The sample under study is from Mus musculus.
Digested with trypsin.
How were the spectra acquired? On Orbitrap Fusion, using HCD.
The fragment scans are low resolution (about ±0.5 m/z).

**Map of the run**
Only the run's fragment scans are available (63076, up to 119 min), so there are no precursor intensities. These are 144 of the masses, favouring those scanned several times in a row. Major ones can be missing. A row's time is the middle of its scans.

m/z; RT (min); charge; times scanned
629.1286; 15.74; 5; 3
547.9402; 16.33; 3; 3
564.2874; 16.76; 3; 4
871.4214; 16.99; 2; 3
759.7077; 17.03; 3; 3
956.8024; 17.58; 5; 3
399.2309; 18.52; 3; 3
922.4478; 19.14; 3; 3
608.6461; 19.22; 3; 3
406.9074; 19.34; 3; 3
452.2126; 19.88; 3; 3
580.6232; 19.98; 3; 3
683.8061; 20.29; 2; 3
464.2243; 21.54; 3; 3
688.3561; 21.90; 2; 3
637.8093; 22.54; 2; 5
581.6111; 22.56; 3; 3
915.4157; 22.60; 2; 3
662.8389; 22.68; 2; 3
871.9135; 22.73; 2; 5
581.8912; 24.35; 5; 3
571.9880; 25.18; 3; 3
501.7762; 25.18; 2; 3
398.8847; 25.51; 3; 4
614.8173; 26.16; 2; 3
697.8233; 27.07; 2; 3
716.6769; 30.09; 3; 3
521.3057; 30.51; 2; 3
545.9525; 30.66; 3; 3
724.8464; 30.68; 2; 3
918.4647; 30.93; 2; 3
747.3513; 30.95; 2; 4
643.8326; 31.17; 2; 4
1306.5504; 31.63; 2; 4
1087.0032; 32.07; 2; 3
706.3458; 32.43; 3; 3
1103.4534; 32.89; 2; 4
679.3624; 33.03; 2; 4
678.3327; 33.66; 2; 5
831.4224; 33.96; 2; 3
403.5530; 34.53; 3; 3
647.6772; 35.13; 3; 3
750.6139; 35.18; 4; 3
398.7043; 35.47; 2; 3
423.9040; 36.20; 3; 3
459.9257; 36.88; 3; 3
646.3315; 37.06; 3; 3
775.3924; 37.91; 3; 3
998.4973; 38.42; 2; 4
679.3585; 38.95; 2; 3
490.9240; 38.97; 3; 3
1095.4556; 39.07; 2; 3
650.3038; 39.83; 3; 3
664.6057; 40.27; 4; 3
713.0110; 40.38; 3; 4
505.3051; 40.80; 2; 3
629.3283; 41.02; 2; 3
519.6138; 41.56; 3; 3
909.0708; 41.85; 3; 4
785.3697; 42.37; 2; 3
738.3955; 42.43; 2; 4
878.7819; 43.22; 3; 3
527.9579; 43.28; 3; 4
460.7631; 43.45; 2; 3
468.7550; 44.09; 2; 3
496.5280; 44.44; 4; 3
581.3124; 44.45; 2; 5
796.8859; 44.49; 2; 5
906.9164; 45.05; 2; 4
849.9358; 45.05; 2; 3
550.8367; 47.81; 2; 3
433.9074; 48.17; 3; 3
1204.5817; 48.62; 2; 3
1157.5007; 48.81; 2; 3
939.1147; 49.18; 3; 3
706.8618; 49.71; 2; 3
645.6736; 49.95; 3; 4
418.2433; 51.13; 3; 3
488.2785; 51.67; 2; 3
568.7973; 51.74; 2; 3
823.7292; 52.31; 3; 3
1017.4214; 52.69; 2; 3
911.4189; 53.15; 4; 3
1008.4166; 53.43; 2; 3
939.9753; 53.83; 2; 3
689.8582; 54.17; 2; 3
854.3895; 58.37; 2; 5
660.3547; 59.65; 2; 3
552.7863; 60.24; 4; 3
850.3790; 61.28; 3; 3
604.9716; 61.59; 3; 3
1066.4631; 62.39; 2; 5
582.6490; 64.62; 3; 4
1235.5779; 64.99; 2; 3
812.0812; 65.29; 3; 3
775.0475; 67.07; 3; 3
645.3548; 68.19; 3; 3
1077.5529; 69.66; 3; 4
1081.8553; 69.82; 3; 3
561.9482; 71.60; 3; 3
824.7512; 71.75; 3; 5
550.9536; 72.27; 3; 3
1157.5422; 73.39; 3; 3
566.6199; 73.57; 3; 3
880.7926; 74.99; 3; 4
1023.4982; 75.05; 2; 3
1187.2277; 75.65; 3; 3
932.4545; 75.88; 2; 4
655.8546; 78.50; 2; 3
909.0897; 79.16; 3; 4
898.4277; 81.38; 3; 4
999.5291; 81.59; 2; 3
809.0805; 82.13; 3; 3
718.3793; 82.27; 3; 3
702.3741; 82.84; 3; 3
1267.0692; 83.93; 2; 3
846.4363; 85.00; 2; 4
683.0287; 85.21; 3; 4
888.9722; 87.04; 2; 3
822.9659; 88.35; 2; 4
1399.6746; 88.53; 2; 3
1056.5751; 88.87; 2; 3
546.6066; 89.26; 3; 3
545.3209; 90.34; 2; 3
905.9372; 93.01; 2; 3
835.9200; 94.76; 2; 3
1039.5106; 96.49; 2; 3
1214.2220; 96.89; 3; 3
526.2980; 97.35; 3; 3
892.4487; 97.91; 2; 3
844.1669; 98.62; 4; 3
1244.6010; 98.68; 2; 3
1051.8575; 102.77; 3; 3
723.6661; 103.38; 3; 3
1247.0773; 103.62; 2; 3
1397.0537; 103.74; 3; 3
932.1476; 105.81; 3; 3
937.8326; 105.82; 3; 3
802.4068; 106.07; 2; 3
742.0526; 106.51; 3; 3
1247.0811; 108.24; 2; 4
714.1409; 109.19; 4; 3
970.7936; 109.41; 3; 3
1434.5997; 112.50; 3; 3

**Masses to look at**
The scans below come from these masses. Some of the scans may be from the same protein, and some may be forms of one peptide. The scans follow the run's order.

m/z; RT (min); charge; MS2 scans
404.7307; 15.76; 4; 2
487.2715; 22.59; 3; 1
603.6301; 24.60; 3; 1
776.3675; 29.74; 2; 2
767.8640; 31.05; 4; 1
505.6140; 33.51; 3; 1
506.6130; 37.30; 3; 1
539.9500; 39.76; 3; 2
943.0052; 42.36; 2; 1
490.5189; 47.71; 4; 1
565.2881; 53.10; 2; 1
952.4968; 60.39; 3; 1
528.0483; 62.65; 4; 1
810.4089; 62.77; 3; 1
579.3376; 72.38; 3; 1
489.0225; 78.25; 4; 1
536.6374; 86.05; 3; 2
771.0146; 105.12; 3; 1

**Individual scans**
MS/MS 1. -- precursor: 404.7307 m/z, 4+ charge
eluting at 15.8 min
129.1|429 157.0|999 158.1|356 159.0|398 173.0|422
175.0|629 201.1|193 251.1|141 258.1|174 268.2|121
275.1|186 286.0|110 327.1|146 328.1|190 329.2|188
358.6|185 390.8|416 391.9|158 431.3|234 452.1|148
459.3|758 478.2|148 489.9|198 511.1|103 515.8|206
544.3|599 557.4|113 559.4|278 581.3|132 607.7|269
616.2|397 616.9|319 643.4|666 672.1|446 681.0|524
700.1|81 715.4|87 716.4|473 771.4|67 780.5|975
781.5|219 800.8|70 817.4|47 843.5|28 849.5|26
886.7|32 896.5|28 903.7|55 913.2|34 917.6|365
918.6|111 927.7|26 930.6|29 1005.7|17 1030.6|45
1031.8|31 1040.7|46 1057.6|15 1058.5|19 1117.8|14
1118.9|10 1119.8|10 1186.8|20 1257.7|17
Marked peaks: y_1 +R (175.0), y_3 +QK (431.3), y_4 +L (544.3), y_5 +V (643.4), y_6 +H (780.5), y_6(2+) (390.8), y_7 +H (917.6), y_7(2+) (459.3), y_8 +L (1030.6), y_8(2+) (515.8), y_9 +S (1117.8), y_9(2+) (559.4), y_10(2+) +N (616.2), y_11(2+) +E (681.0), y_12(2+) +A (716.4), b_10(3+) (358.6), a_2 or y_1-H2O (157.0), b_9-H2O(2+) or y_12(3+) (478.2), y_6 M+1 (781.5), y_7 M+1 (918.6), y_8 M+1 (1031.8), y_9 M+1 (1118.9)
Match: IAAENSLHHVLQKR
How sure: 0.99

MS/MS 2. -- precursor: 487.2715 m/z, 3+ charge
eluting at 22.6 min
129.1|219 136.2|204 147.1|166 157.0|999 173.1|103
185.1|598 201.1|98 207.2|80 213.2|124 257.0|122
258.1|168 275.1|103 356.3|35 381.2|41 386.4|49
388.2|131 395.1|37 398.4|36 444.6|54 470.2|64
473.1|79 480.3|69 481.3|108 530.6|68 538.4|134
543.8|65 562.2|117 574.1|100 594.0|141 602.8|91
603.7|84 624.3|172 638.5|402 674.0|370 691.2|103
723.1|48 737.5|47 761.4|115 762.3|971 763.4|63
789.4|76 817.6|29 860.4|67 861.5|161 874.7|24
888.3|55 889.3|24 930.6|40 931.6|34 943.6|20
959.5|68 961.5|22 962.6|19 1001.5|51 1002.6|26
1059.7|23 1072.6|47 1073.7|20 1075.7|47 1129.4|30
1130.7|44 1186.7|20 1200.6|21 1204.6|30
Relative to scan 1, this peptide measures about 156.10 Da lighter. Moved by the same mass, divided by the ion's charge: scan 1's y_3 to 275.1 (y_2 here), y_4 to 388.2 (y_3 here), y_6 to 624.3 (y_5 here), y_7 to 761.4 (y_6 here), y_7(2+) to 381.2 (y_6(2+) here).
Marked peaks: y_1 +K (147.1), y_2 +Q (275.1), y_3 +L (388.2), y_5 +HV (624.3), y_6 +H (761.4), y_6(2+) (381.2), y_8 +SL (961.5), y_9 +N (1075.7), y_9(2+) (538.4), y_10 +E (1204.6), y_10(2+) (602.8), y_11(2+) +A (638.5), y_12(2+) +A (674.0), b_2 +IA (185.1), b_10 (1072.6), y_1-H2O (129.1), y_2-NH3 (258.1), y_4-NH3 (470.2), y_8-H2O (943.6), a_2 (157.0), b_10 M+1 (1073.7)
Match: IAAENSLHHVLQK
How sure: 0.99

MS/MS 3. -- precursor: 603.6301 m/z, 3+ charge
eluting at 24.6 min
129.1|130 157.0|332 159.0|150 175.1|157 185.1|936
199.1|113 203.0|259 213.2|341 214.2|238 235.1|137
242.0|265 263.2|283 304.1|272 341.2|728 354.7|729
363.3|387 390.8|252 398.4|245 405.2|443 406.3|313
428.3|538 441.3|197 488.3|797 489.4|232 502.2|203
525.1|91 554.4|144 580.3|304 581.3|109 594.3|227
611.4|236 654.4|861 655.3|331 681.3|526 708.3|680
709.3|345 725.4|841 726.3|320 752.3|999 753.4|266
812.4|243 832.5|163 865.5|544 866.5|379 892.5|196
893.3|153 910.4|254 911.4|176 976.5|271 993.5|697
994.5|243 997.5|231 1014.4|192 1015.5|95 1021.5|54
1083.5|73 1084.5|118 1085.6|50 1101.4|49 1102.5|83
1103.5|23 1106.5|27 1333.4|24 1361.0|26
Marked peaks: y_3 +PTS (304.1), y_5 +LH (554.4), y_6 +G (611.4), y_7 +P (708.3), y_7(2+) (354.7), y_8(2+) +S (398.4), y_9 +D (910.4), y_10 +S (997.5), y_11 +S (1084.5), b_4 (428.3), b_5(2+) +P (263.2), b_6 +E (654.4), b_7 +A (725.4), b_7(2+) (363.3), b_8 +S (812.4), b_10 +SD (1014.4), b_11 +S (1101.4), y_6-NH3 (594.3), b_11-H2O (1083.5), y_4 or b_9-H2O(2+) (441.3), b_6 M+1 (655.3), y_7 M+1 (709.3), b_7 M+1 (726.3), y_9 M+1 (911.4), b_10 M+1 (1015.5), y_11 M+1 (1085.6)
Match: TRVAPEASSDSPGLHPTS
How sure: 0.98

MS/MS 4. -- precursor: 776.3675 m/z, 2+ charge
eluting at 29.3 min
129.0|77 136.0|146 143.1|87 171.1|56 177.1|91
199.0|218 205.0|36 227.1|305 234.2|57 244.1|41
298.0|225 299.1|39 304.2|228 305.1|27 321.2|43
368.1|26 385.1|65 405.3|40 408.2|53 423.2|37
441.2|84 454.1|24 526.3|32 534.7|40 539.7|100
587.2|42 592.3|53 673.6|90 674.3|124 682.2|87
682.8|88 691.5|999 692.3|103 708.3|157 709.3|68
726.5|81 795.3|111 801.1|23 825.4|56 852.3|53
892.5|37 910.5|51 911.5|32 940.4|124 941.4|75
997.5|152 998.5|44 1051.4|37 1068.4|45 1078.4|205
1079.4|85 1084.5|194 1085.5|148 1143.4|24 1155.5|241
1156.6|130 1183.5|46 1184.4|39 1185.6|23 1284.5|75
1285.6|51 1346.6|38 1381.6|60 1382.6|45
Against scan 3, this peptide measures about 257.15 Da lighter. Shared peaks include that scan's y_3, y_7, y_9, y_10 and y_11. Shifted by that mass: that scan's b_4 to 171.1 (b_2 here).
Marked peaks: y_3 +PTS (304.2), y_4 +H (441.2), y_7 +PGL (708.3), y_8 +S (795.3), y_9 +D (910.5), y_10 +S (997.5), y_11 +S (1084.5), y_12 +A (1155.5), y_13 +E (1284.5), y_14 +P (1381.6), y_14(2+) (691.5), b_2 +VA (171.1), b_10 (941.4), b_14(2+) (673.6), y_4-H2O (423.2), a_2 (143.1), y_7 M+1 (709.3), y_9 M+1 (911.5), y_11 M+1 (1085.5), y_12 M+1 (1156.6), y_13 M+1 (1285.6), y_14 M+1 (1382.6)
Match: VAPEASSDSPGLHPTS
How sure: 0.99

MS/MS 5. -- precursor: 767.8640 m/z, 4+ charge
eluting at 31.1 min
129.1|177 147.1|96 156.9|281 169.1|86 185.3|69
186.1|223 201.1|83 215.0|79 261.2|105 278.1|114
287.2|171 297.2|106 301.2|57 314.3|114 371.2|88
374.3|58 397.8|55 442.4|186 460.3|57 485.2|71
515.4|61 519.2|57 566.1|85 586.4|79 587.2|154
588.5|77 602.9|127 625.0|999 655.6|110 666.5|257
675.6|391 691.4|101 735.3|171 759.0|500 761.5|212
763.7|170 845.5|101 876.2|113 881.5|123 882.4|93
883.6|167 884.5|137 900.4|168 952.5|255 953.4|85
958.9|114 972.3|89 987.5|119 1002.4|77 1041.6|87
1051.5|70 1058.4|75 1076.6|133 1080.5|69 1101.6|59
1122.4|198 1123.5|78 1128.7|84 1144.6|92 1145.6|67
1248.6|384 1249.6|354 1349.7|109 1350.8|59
Marked peaks: y_5 (625.0), y_8 +DCE (972.3), y_9(2+) +G (515.4), y_12(2+) +AIH (675.6), b_9 (883.6), b_9(2+) (442.4), b_11 +FA (1101.6), b_20(2+) (952.5), b_3-H2O (371.2), a_1 (129.1), a_10 (1002.4), precursor-H2O(4+) (763.7)
Match: RCEGAGPVLFAVGGGSLFAIHGDCEAYDTR
How sure: 0.90

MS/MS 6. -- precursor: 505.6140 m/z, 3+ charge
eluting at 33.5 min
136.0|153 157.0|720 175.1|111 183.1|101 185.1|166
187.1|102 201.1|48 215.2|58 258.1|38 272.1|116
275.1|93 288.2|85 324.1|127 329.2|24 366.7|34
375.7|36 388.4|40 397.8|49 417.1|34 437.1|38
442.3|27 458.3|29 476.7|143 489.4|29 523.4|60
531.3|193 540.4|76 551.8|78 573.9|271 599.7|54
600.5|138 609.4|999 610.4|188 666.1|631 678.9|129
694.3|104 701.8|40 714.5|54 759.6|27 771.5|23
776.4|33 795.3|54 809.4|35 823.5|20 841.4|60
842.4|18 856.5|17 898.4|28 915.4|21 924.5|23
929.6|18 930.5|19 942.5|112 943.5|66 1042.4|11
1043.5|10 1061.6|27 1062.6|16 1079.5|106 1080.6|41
Marked peaks: y_1 +R (175.1), y_7 (776.4), y_9(2+) +IR (523.4), y_10(2+) +T (573.9), y_11(2+) +A (609.4), y_12(2+) +I (666.1), y_13(2+) +P (714.5), y_13(3+) (476.7), b_2 +SP (185.1), b_10 (1042.4), y_2-NH3 (272.1), y_8-NH3 (915.4), y_11-H2O(2+) (600.5), a_2 or y_1-H2O (157.0)
Match: SPIATIRTDSAINR
How sure: 0.99

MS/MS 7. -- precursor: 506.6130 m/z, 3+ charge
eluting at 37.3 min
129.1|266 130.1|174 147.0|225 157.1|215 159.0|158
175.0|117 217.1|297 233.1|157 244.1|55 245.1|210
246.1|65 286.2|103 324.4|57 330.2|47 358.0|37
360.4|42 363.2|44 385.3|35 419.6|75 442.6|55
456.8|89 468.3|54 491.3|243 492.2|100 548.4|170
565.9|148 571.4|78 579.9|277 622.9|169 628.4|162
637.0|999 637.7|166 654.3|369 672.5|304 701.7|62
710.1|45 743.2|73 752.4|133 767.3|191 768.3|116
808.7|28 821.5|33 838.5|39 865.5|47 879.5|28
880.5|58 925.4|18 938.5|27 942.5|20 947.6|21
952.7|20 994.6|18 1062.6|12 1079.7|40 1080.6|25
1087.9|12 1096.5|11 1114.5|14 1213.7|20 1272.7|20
Marked peaks: y_1 +K (147.0), y_8 (947.6), b_2 +RE (286.2), b_4 +ER (571.4), b_7(2+) +PLM (456.8), b_9(2+) +VF (579.9), b_10 +N (1272.7), b_10(2+) (637.0), y_11-H2O(2+) (672.5), a_1 or y_1-H2O (129.1)
Match: REERPLMVFNVK
How sure: 0.90

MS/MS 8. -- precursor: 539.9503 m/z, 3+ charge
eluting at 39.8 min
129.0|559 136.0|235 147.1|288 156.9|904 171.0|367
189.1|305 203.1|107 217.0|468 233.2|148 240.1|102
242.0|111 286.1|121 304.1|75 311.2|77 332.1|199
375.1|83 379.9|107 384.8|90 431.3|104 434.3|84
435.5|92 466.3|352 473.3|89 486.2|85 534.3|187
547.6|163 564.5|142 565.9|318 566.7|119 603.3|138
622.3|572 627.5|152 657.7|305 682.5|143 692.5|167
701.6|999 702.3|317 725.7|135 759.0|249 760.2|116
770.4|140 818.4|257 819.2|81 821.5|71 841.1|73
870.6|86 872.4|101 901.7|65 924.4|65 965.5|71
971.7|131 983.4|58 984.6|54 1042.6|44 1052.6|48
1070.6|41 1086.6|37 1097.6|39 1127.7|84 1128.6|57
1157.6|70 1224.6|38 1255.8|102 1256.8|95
Marked peaks: y_1 +K (147.1), y_3 +GQ (332.1), y_4 +V (431.3), y_5 +C (534.3), y_10(2+) (565.9), y_11(2+) +I (622.3), y_12(2+) +A (657.7), y_13(2+) +S (701.6), y_14(2+) +D (759.0), b_2 +TD (217.0), b_3 +S (304.1), b_4 +A (375.1), b_7(2+) +INR (379.9), y_1-H2O (129.0), y_13-H2O(2+) (692.5), b_3-H2O (286.1), a_2 (189.1)
Match: TDSAINRINVCVGQK
How sure: 0.99

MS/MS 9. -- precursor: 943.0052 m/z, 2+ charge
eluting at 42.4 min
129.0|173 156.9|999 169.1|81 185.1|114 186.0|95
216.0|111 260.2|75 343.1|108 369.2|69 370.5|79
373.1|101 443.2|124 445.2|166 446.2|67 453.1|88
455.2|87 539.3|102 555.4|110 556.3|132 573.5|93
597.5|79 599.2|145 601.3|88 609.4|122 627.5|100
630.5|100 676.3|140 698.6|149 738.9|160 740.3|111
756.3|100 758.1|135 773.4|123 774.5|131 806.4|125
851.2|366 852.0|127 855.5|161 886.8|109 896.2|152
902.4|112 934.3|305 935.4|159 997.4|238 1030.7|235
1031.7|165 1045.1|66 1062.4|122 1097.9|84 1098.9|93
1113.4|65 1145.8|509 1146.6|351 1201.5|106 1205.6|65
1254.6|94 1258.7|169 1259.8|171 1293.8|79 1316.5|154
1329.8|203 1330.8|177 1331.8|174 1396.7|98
Marked peaks: y_2 +LK (260.2), y_4 +GQ (445.2), y_5 +K (573.5), y_7 +LS (773.4), y_8 +E (902.4), y_10 +GA (1030.7), y_11 +D (1145.8), y_12 +I (1258.7), y_13 +A (1329.8), y_15(2+) +GQ (758.1), y_17(2+) +GE (851.2), y_18(2+) +A (886.8), b_2 +LA (185.1), b_6 (556.3), b_7 +A (627.5), b_8 +I (740.3), b_9 +D (855.5), y_1-H2O (129.0), y_3-H2O (370.5), y_5-H2O (555.4), b_6-NH3 (539.3), b_7-H2O (609.4), a_2 (156.9), a_4 (343.1), a_7 (599.2), precursor-H2O(2+) (934.3), y_4 M+1 (446.2), y_10 M+1 (1031.7), y_11 M+1 (1146.6), y_13 M+1 (1330.8)
Match: LAGEGQAIDGAELSKGQLK
How sure: 0.99

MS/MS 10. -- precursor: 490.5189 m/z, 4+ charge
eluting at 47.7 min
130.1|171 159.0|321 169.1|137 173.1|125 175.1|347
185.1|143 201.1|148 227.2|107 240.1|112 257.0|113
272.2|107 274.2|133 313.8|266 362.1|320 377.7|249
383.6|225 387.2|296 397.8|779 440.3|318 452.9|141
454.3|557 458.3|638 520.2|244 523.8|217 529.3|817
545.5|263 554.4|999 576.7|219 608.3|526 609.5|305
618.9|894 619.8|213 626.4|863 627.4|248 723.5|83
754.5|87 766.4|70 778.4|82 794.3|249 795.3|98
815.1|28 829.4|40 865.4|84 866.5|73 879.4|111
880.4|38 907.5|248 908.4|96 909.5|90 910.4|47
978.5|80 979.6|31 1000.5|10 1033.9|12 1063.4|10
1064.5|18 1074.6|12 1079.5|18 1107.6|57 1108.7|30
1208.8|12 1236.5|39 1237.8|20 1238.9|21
Marked peaks: y_1 +R (175.1), y_2 +V (274.2), y_3 +L (387.2), y_4 +A (458.3), y_5 +A (529.3), y_6 +P (626.4), y_6(2+) (313.8), y_7 +P (723.5), b_5 (608.3), b_6(2+) +W (397.8), b_7 +I (907.5), b_7(2+) (454.3), b_8 +A (978.5), b_9 +E (1107.6), b_9(2+) (554.4), b_10 +E (1236.5), b_10(2+) (618.9), y_2-NH3 (257.0), y_4-H2O (440.3), b_9-H2O(2+) (545.5), a_6 (766.4), a_7 (879.4), b_6 or y_14(2+) (794.3), W immonium (159.0), y_6 M+1 (627.4), b_7 M+1 (908.4), b_8 M+1 (979.6), b_9 M+1 (1108.7)
Match: TNRVHWIAEEPPAALVR
How sure: 0.99

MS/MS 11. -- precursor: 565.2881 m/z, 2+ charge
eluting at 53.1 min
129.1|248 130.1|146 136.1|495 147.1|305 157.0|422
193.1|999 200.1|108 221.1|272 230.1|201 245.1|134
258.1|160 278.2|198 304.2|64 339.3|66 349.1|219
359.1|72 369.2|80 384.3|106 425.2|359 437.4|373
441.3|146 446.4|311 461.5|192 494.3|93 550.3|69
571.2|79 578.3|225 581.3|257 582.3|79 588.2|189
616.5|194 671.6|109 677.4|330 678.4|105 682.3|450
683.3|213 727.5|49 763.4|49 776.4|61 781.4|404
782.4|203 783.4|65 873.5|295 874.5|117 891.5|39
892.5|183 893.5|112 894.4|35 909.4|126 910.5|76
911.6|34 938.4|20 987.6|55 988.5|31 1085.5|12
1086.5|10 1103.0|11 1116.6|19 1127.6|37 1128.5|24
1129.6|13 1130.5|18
Marked peaks: y_1 +K (147.1), y_2 +M (278.2), y_3 +F (425.2), y_5 +GV (581.3), y_6 +T (682.3), y_7 +V (781.4), y_8 +Q (909.4), b_2 +GY (221.1), b_3 +Q (349.1), y_1-H2O (129.1), y_7-H2O (763.4), y_8-H2O (891.5), y_8-NH3 (892.5), y_8-H2O(2+) (446.4), b_6-H2O (588.2), a_2 (193.1), a_6 (578.3), Y immonium (136.1), y_5 M+1 (582.3), y_6 M+1 (683.3), y_7 M+1 (782.4), y_8-NH3 M+1 (893.5), y_8 M+1 (910.5)
Match: GYQVTGVFMK
How sure: 0.99

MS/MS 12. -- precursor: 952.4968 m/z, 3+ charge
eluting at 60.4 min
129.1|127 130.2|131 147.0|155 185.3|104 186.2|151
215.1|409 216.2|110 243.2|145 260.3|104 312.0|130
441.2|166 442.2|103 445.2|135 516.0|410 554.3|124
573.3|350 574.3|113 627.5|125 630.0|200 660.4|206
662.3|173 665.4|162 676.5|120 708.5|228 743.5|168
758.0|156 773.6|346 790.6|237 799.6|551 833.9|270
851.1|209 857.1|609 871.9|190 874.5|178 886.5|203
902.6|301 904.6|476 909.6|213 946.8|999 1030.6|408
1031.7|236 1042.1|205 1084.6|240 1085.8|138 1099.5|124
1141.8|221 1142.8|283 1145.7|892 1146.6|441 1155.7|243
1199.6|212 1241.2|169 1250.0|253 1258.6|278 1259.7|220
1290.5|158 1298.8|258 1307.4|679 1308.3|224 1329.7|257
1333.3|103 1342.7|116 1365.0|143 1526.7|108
Against scan 9, the neutral mass is about 970.47 Da heavier. The peaks in common include scan 9's y_8, y_10, y_11, y_12, y_13, y_15(2+), y_17(2+) and y_18(2+). Moved by the same mass: that scan's b_2 to 1155.7 (b_10 here), b_6 to 1526.7 (b_14 here).
Marked peaks: y_1 +K (147.0), y_2 +L (260.3), y_4 +GQ (445.2), y_5 +K (573.3), y_6 +S (660.4), y_7 +L (773.6), y_8 +E (902.6), y_10 +GA (1030.6), y_10(2+) (516.0), y_11 +D (1145.7), y_12 +I (1258.6), y_12(2+) (630.0), y_13 +A (1329.7), y_13(2+) (665.4), y_15(2+) +GQ (758.0), y_17(2+) +GE (851.1), y_18(2+) +A (886.5), y_22(2+) (1142.8), y_24(2+) +TL (1250.0), y_25(2+) +D (1307.4), y_25(3+) (871.9), y_26(3+) +I (909.6), b_2 +EI (243.2), b_9 (1084.6), b_10 +A (1155.7), b_14 (1526.7), b_15(2+) +A (799.6), b_20(2+) (1042.1), b_25(2+) (1298.8), y_1-H2O (129.1), y_1-NH3 (130.2), b_4-H2O (441.2), b_5-H2O (554.3), b_15-H2O(2+) (790.6), b_17-H2O(2+) (904.6), a_2 (215.1), precursor-H2O(3+) (946.8), y_5 M+1 (574.3), y_10 M+1 (1031.7), y_11 M+1 (1146.6), y_12 M+1 (1259.7)
Match: EIDTLNERLAGEGQAIDGAELSKGQLK
How sure: 0.99

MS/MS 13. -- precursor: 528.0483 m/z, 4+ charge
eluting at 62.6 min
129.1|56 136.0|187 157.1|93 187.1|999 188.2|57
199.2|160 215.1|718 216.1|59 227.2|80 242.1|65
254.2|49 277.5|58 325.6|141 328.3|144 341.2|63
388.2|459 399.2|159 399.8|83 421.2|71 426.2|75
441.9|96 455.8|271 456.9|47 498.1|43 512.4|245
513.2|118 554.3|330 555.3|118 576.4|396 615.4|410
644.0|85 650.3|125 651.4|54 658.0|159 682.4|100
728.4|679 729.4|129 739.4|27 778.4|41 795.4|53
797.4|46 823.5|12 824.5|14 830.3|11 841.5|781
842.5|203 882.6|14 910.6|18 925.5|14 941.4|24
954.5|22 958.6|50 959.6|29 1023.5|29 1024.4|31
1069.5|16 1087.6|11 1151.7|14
Marked peaks: y_5 (554.3), y_6 +Q (682.4), y_7 +L (795.4), y_8 +Y (958.6), b_5 (650.3), b_5(2+) (325.6), b_6 +F (797.4), b_6(2+) (399.2), b_7(2+) +L (455.8), b_8 +L (1023.5), b_8(2+) (512.4), b_9 +Q (1151.7), b_9(2+) (576.4), b_10(2+) +Y (658.0), y_2-NH3 (187.1), y_8-NH3 (941.4), b_2-NH3 (254.2), Y immonium (136.0), y_5 M+1 (555.3), b_5 M+1 (651.4), y_8 M+1 (959.6)
Match: RNLEHFLLQYLQPRPGK
How sure: 0.99

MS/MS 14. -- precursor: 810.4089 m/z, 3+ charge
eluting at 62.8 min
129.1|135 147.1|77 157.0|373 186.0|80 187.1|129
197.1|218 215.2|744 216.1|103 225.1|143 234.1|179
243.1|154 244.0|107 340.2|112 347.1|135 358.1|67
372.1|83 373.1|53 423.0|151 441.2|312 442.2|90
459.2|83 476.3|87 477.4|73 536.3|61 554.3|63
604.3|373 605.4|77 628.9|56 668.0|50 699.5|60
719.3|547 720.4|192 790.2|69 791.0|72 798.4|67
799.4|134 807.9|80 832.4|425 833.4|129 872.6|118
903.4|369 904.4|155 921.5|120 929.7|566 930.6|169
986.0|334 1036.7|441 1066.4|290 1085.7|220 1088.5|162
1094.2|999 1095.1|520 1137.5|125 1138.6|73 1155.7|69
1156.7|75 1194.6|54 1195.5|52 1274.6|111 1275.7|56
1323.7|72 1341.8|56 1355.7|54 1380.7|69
Compared with scan 12, the neutral mass is about 426.26 Da lighter. Shared peaks include scan 12's b_2, b_10, b_15(2+) and y_1. Moved by the same mass: that scan's y_6 to 234.1 (y_2 here), y_7 to 347.1 (y_3 here), y_8 to 476.3 (y_4 here), y_10 to 604.3 (y_6 here), y_11 to 719.3 (y_7 here).
Marked peaks: y_1 +K (147.1), y_2 +S (234.1), y_3 +L (347.1), y_4 +E (476.3), y_6 +GA (604.3), y_7 +D (719.3), y_8 +I (832.4), y_9 +A (903.4), y_11 +GQ (1088.5), y_13 +GE (1274.6), y_16(2+) +RLA (807.9), y_17(2+) +E (872.6), y_18(2+) +N (929.7), y_19(2+) +L (986.0), y_20(2+) +T (1036.7), y_21(2+) +D (1094.2), b_2 +EI (243.1), b_3 +D (358.1), b_4 +T (459.2), b_10 (1155.7), b_12 +GE (1341.8), b_15(2+) +GQA (799.4), y_1-H2O (129.1), y_13-H2O(2+) (628.9), b_2-H2O (225.1), b_3-H2O (340.2), b_4-H2O (441.2), b_5-H2O (554.3), b_7-NH3 (798.4), b_10-H2O (1137.5), b_11-H2O (1194.6), b_13-H2O (1380.7), a_2 (215.2), b_4-H2O M+1 (442.2), y_6 M+1 (605.4), y_7 M+1 (720.4), y_8 M+1 (833.4), y_9 M+1 (904.4), y_13 M+1 (1275.7)
Match: EIDTLNERLAGEGQAIDGAELSK
How sure: 0.99

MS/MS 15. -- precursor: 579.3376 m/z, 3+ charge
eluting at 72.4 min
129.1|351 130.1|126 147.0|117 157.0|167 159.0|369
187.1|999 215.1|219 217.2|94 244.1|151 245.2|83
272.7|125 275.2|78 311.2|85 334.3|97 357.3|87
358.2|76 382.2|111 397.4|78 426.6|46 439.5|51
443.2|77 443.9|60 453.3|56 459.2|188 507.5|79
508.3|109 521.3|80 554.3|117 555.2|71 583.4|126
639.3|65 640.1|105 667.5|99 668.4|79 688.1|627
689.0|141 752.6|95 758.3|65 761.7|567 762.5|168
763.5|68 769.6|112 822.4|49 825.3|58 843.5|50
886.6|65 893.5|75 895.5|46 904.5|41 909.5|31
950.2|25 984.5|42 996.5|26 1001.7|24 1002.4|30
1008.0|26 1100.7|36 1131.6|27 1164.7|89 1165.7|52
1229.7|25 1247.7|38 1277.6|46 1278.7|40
Marked peaks: y_1 +K (147.0), y_2 +K (275.2), y_4 +FV (521.3), y_10 (1164.7), y_11 +L (1277.6), y_11(2+) (639.3), y_12(2+) +P (688.1), y_13(2+) +F (761.7), y_13(3+) (508.3), b_2 +TI (215.1), b_4 +FP (459.2), b_7 +LGE (758.3), b_10 +LTK (1100.7), y_1-H2O (129.1), y_3-NH3 (357.3), y_13-H2O(2+) (752.6), a_2 (187.1), a_3 (334.3), y_9(2+) or b_5-H2O (554.3), y_10 M+1 (1165.7), y_11 M+1 (1278.7)
Match: TIFPLGELTKDFVKK
How sure: 0.99

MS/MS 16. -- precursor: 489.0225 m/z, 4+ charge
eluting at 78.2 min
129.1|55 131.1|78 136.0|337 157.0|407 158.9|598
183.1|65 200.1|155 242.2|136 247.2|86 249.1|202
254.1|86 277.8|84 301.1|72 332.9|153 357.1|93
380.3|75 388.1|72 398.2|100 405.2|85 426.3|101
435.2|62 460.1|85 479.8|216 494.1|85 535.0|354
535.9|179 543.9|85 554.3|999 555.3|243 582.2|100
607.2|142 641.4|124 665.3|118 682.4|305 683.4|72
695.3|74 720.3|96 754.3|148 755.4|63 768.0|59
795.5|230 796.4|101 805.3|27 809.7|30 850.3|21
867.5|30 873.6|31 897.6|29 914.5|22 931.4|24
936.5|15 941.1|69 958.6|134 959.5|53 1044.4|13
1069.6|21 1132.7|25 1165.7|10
Against scan 13, the neutral mass is about 156.10 Da lighter. Recurring here: that scan's y_5, y_6, y_7 and y_8. Moved by the same mass: that scan's b_5 to 494.1 (b_4 here), b_6 to 641.4 (b_5 here), b_8 to 867.5 (b_7 here).
Marked peaks: y_3 +PGK (301.1), y_5 +PR (554.3), y_5(2+) (277.8), y_6 +Q (682.4), y_7 +L (795.5), y_7(2+) (398.2), y_8 +Y (958.6), y_8(2+) (479.8), y_9(2+) +Q (543.9), b_3 +NLE (357.1), b_4 +H (494.1), b_5 +F (641.4), b_6 +L (754.3), b_7 +L (867.5), y_1-H2O (129.1), y_6-NH3 (665.3), y_9-NH3 (1069.6), b_7-NH3 (850.3), a_2 (200.1), Y immonium (136.0), y_5 M+1 (555.3), y_6 M+1 (683.4), b_6 M+1 (755.4), y_7 M+1 (796.4), y_8 M+1 (959.5)
Match: NLEHFLLQYLQPRPGK
How sure: 0.99

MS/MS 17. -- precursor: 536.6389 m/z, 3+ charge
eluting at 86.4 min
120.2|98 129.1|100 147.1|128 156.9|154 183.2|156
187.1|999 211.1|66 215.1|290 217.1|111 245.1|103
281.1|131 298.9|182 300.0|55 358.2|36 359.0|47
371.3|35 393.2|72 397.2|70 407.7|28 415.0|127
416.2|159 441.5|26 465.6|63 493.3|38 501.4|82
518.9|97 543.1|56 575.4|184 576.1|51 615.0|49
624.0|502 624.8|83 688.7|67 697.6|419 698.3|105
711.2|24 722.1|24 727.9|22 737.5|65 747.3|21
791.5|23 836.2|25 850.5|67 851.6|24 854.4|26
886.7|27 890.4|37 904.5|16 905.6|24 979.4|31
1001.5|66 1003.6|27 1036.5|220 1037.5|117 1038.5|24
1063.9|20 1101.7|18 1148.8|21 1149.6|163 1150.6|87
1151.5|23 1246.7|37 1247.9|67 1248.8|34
Against scan 15, the neutral mass is about 128.10 Da lighter. The peaks in common include that scan's b_2 and y_1. Shifted by that mass, divided by the ion's charge: that scan's y_4 to 393.2 (y_3 here), y_10 to 1036.5 (y_9 here), y_11 to 1149.6 (y_10 here), y_11(2+) to 575.4 (y_10(2+) here), y_12(2+) to 624.0 (y_11(2+) here).
Marked peaks: y_1 +K (147.1), y_3 +FV (393.2), y_6 +TKD (737.5), y_7 +L (850.5), y_8 +E (979.4), y_9 +G (1036.5), y_9(2+) (518.9), y_10 +L (1149.6), y_10(2+) (575.4), y_11 +P (1246.7), y_11(2+) (624.0), y_11(3+) (416.2), y_12(2+) +F (697.6), b_2 +TI (215.1), y_1-H2O (129.1), a_2 (187.1), F immonium (120.2), y_7 M+1 (851.6), y_9 M+1 (1037.5), y_10 M+1 (1150.6)
Match: TIFPLGELTKDFVK
How sure: 0.99

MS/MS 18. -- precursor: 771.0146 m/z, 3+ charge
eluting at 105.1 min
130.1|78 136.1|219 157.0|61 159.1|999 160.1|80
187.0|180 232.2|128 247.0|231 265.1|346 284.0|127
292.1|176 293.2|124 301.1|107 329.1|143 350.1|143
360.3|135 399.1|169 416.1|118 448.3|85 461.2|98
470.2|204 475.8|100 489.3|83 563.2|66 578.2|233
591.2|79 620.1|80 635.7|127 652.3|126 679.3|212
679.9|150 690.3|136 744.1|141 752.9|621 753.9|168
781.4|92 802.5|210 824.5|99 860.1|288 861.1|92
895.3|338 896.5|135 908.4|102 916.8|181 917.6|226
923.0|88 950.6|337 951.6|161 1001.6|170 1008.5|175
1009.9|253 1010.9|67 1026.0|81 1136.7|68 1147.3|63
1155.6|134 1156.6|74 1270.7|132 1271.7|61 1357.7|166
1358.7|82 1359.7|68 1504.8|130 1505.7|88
Marked peaks: y_2 +GR (232.2), y_3 +K (360.3), y_4 +E (489.3), y_5 +Y (652.3), y_6 +E (781.4), y_7 +N (895.3), y_7(2+) (448.3), y_8 +L (1008.5), y_9 +F (1155.6), y_9(2+) (578.2), y_10 +D (1270.7), y_10(2+) (635.7), y_11 +S (1357.7), y_11(2+) (679.3), y_12 +F (1504.8), y_12(2+) (752.9), y_13(2+) +V (802.5), y_14(2+) +D (860.1), y_15(2+) +N (916.8), y_16(2+) +W (1009.9), y_1-H2O (157.0), b_3-H2O (461.2), b_5-H2O (690.3), a_2 (265.1), Y immonium (136.1), W immonium (159.1), y_7 M+1 (896.5), y_10 M+1 (1271.7), y_11 M+1 (1358.7), y_12 M+1 (1505.7)
Match: EYWNDVFSDFLNEYEKGR
How sure: 0.99

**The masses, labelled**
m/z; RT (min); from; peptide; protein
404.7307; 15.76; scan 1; IAAENSLHHVLQKR; Trmu
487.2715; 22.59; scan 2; IAAENSLHHVLQK; Trmu
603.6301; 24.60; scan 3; TRVAPEASSDSPGLHPTS; Trmu
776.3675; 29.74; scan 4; VAPEASSDSPGLHPTS; Trmu
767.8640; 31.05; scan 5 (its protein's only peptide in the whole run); RCEGAGPVLFAVGGGSLFAIHGDCEAYDTR; Klhl17 (rests on one peptide)
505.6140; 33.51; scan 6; SPIATIRTDSAINR; Wdr37
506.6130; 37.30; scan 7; REERPLMVFNVK; Fam171a2
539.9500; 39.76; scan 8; TDSAINRINVCVGQK; Wdr37
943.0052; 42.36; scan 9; LAGEGQAIDGAELSKGQLK; Wdr37
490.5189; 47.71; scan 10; TNRVHWIAEEPPAALVR; Trmu
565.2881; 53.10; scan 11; GYQVTGVFMK; Trmu
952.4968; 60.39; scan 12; EIDTLNERLAGEGQAIDGAELSKGQLK; Wdr37
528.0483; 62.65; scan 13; RNLEHFLLQYLQPRPGK; Trmu
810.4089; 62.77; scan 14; EIDTLNERLAGEGQAIDGAELSK; Wdr37
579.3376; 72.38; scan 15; TIFPLGELTKDFVKK; Trmu
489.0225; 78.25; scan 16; NLEHFLLQYLQPRPGK; Trmu
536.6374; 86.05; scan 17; TIFPLGELTKDFVK; Trmu
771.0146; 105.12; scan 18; EYWNDVFSDFLNEYEKGR; Trmu

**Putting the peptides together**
- Scans 1, 2, 3, 4, 10, 11, 13, 15, 16, 17 and 18: 11 peptides of Mitochondrial tRNA-specific 2-thiouridylase 1 (Trmu, Q9DAT5). These scans cover residues 28-37, 76-93, 188-216, 227-243, 307-323 and 400-417 of its 417 residues.
- Scans 6, 8, 9, 12 and 14: 5 peptides of WD repeat-containing protein 37 (Wdr37, Q8CBE3). These scans cover residues 82-108 and 402-423 of its 496 residues.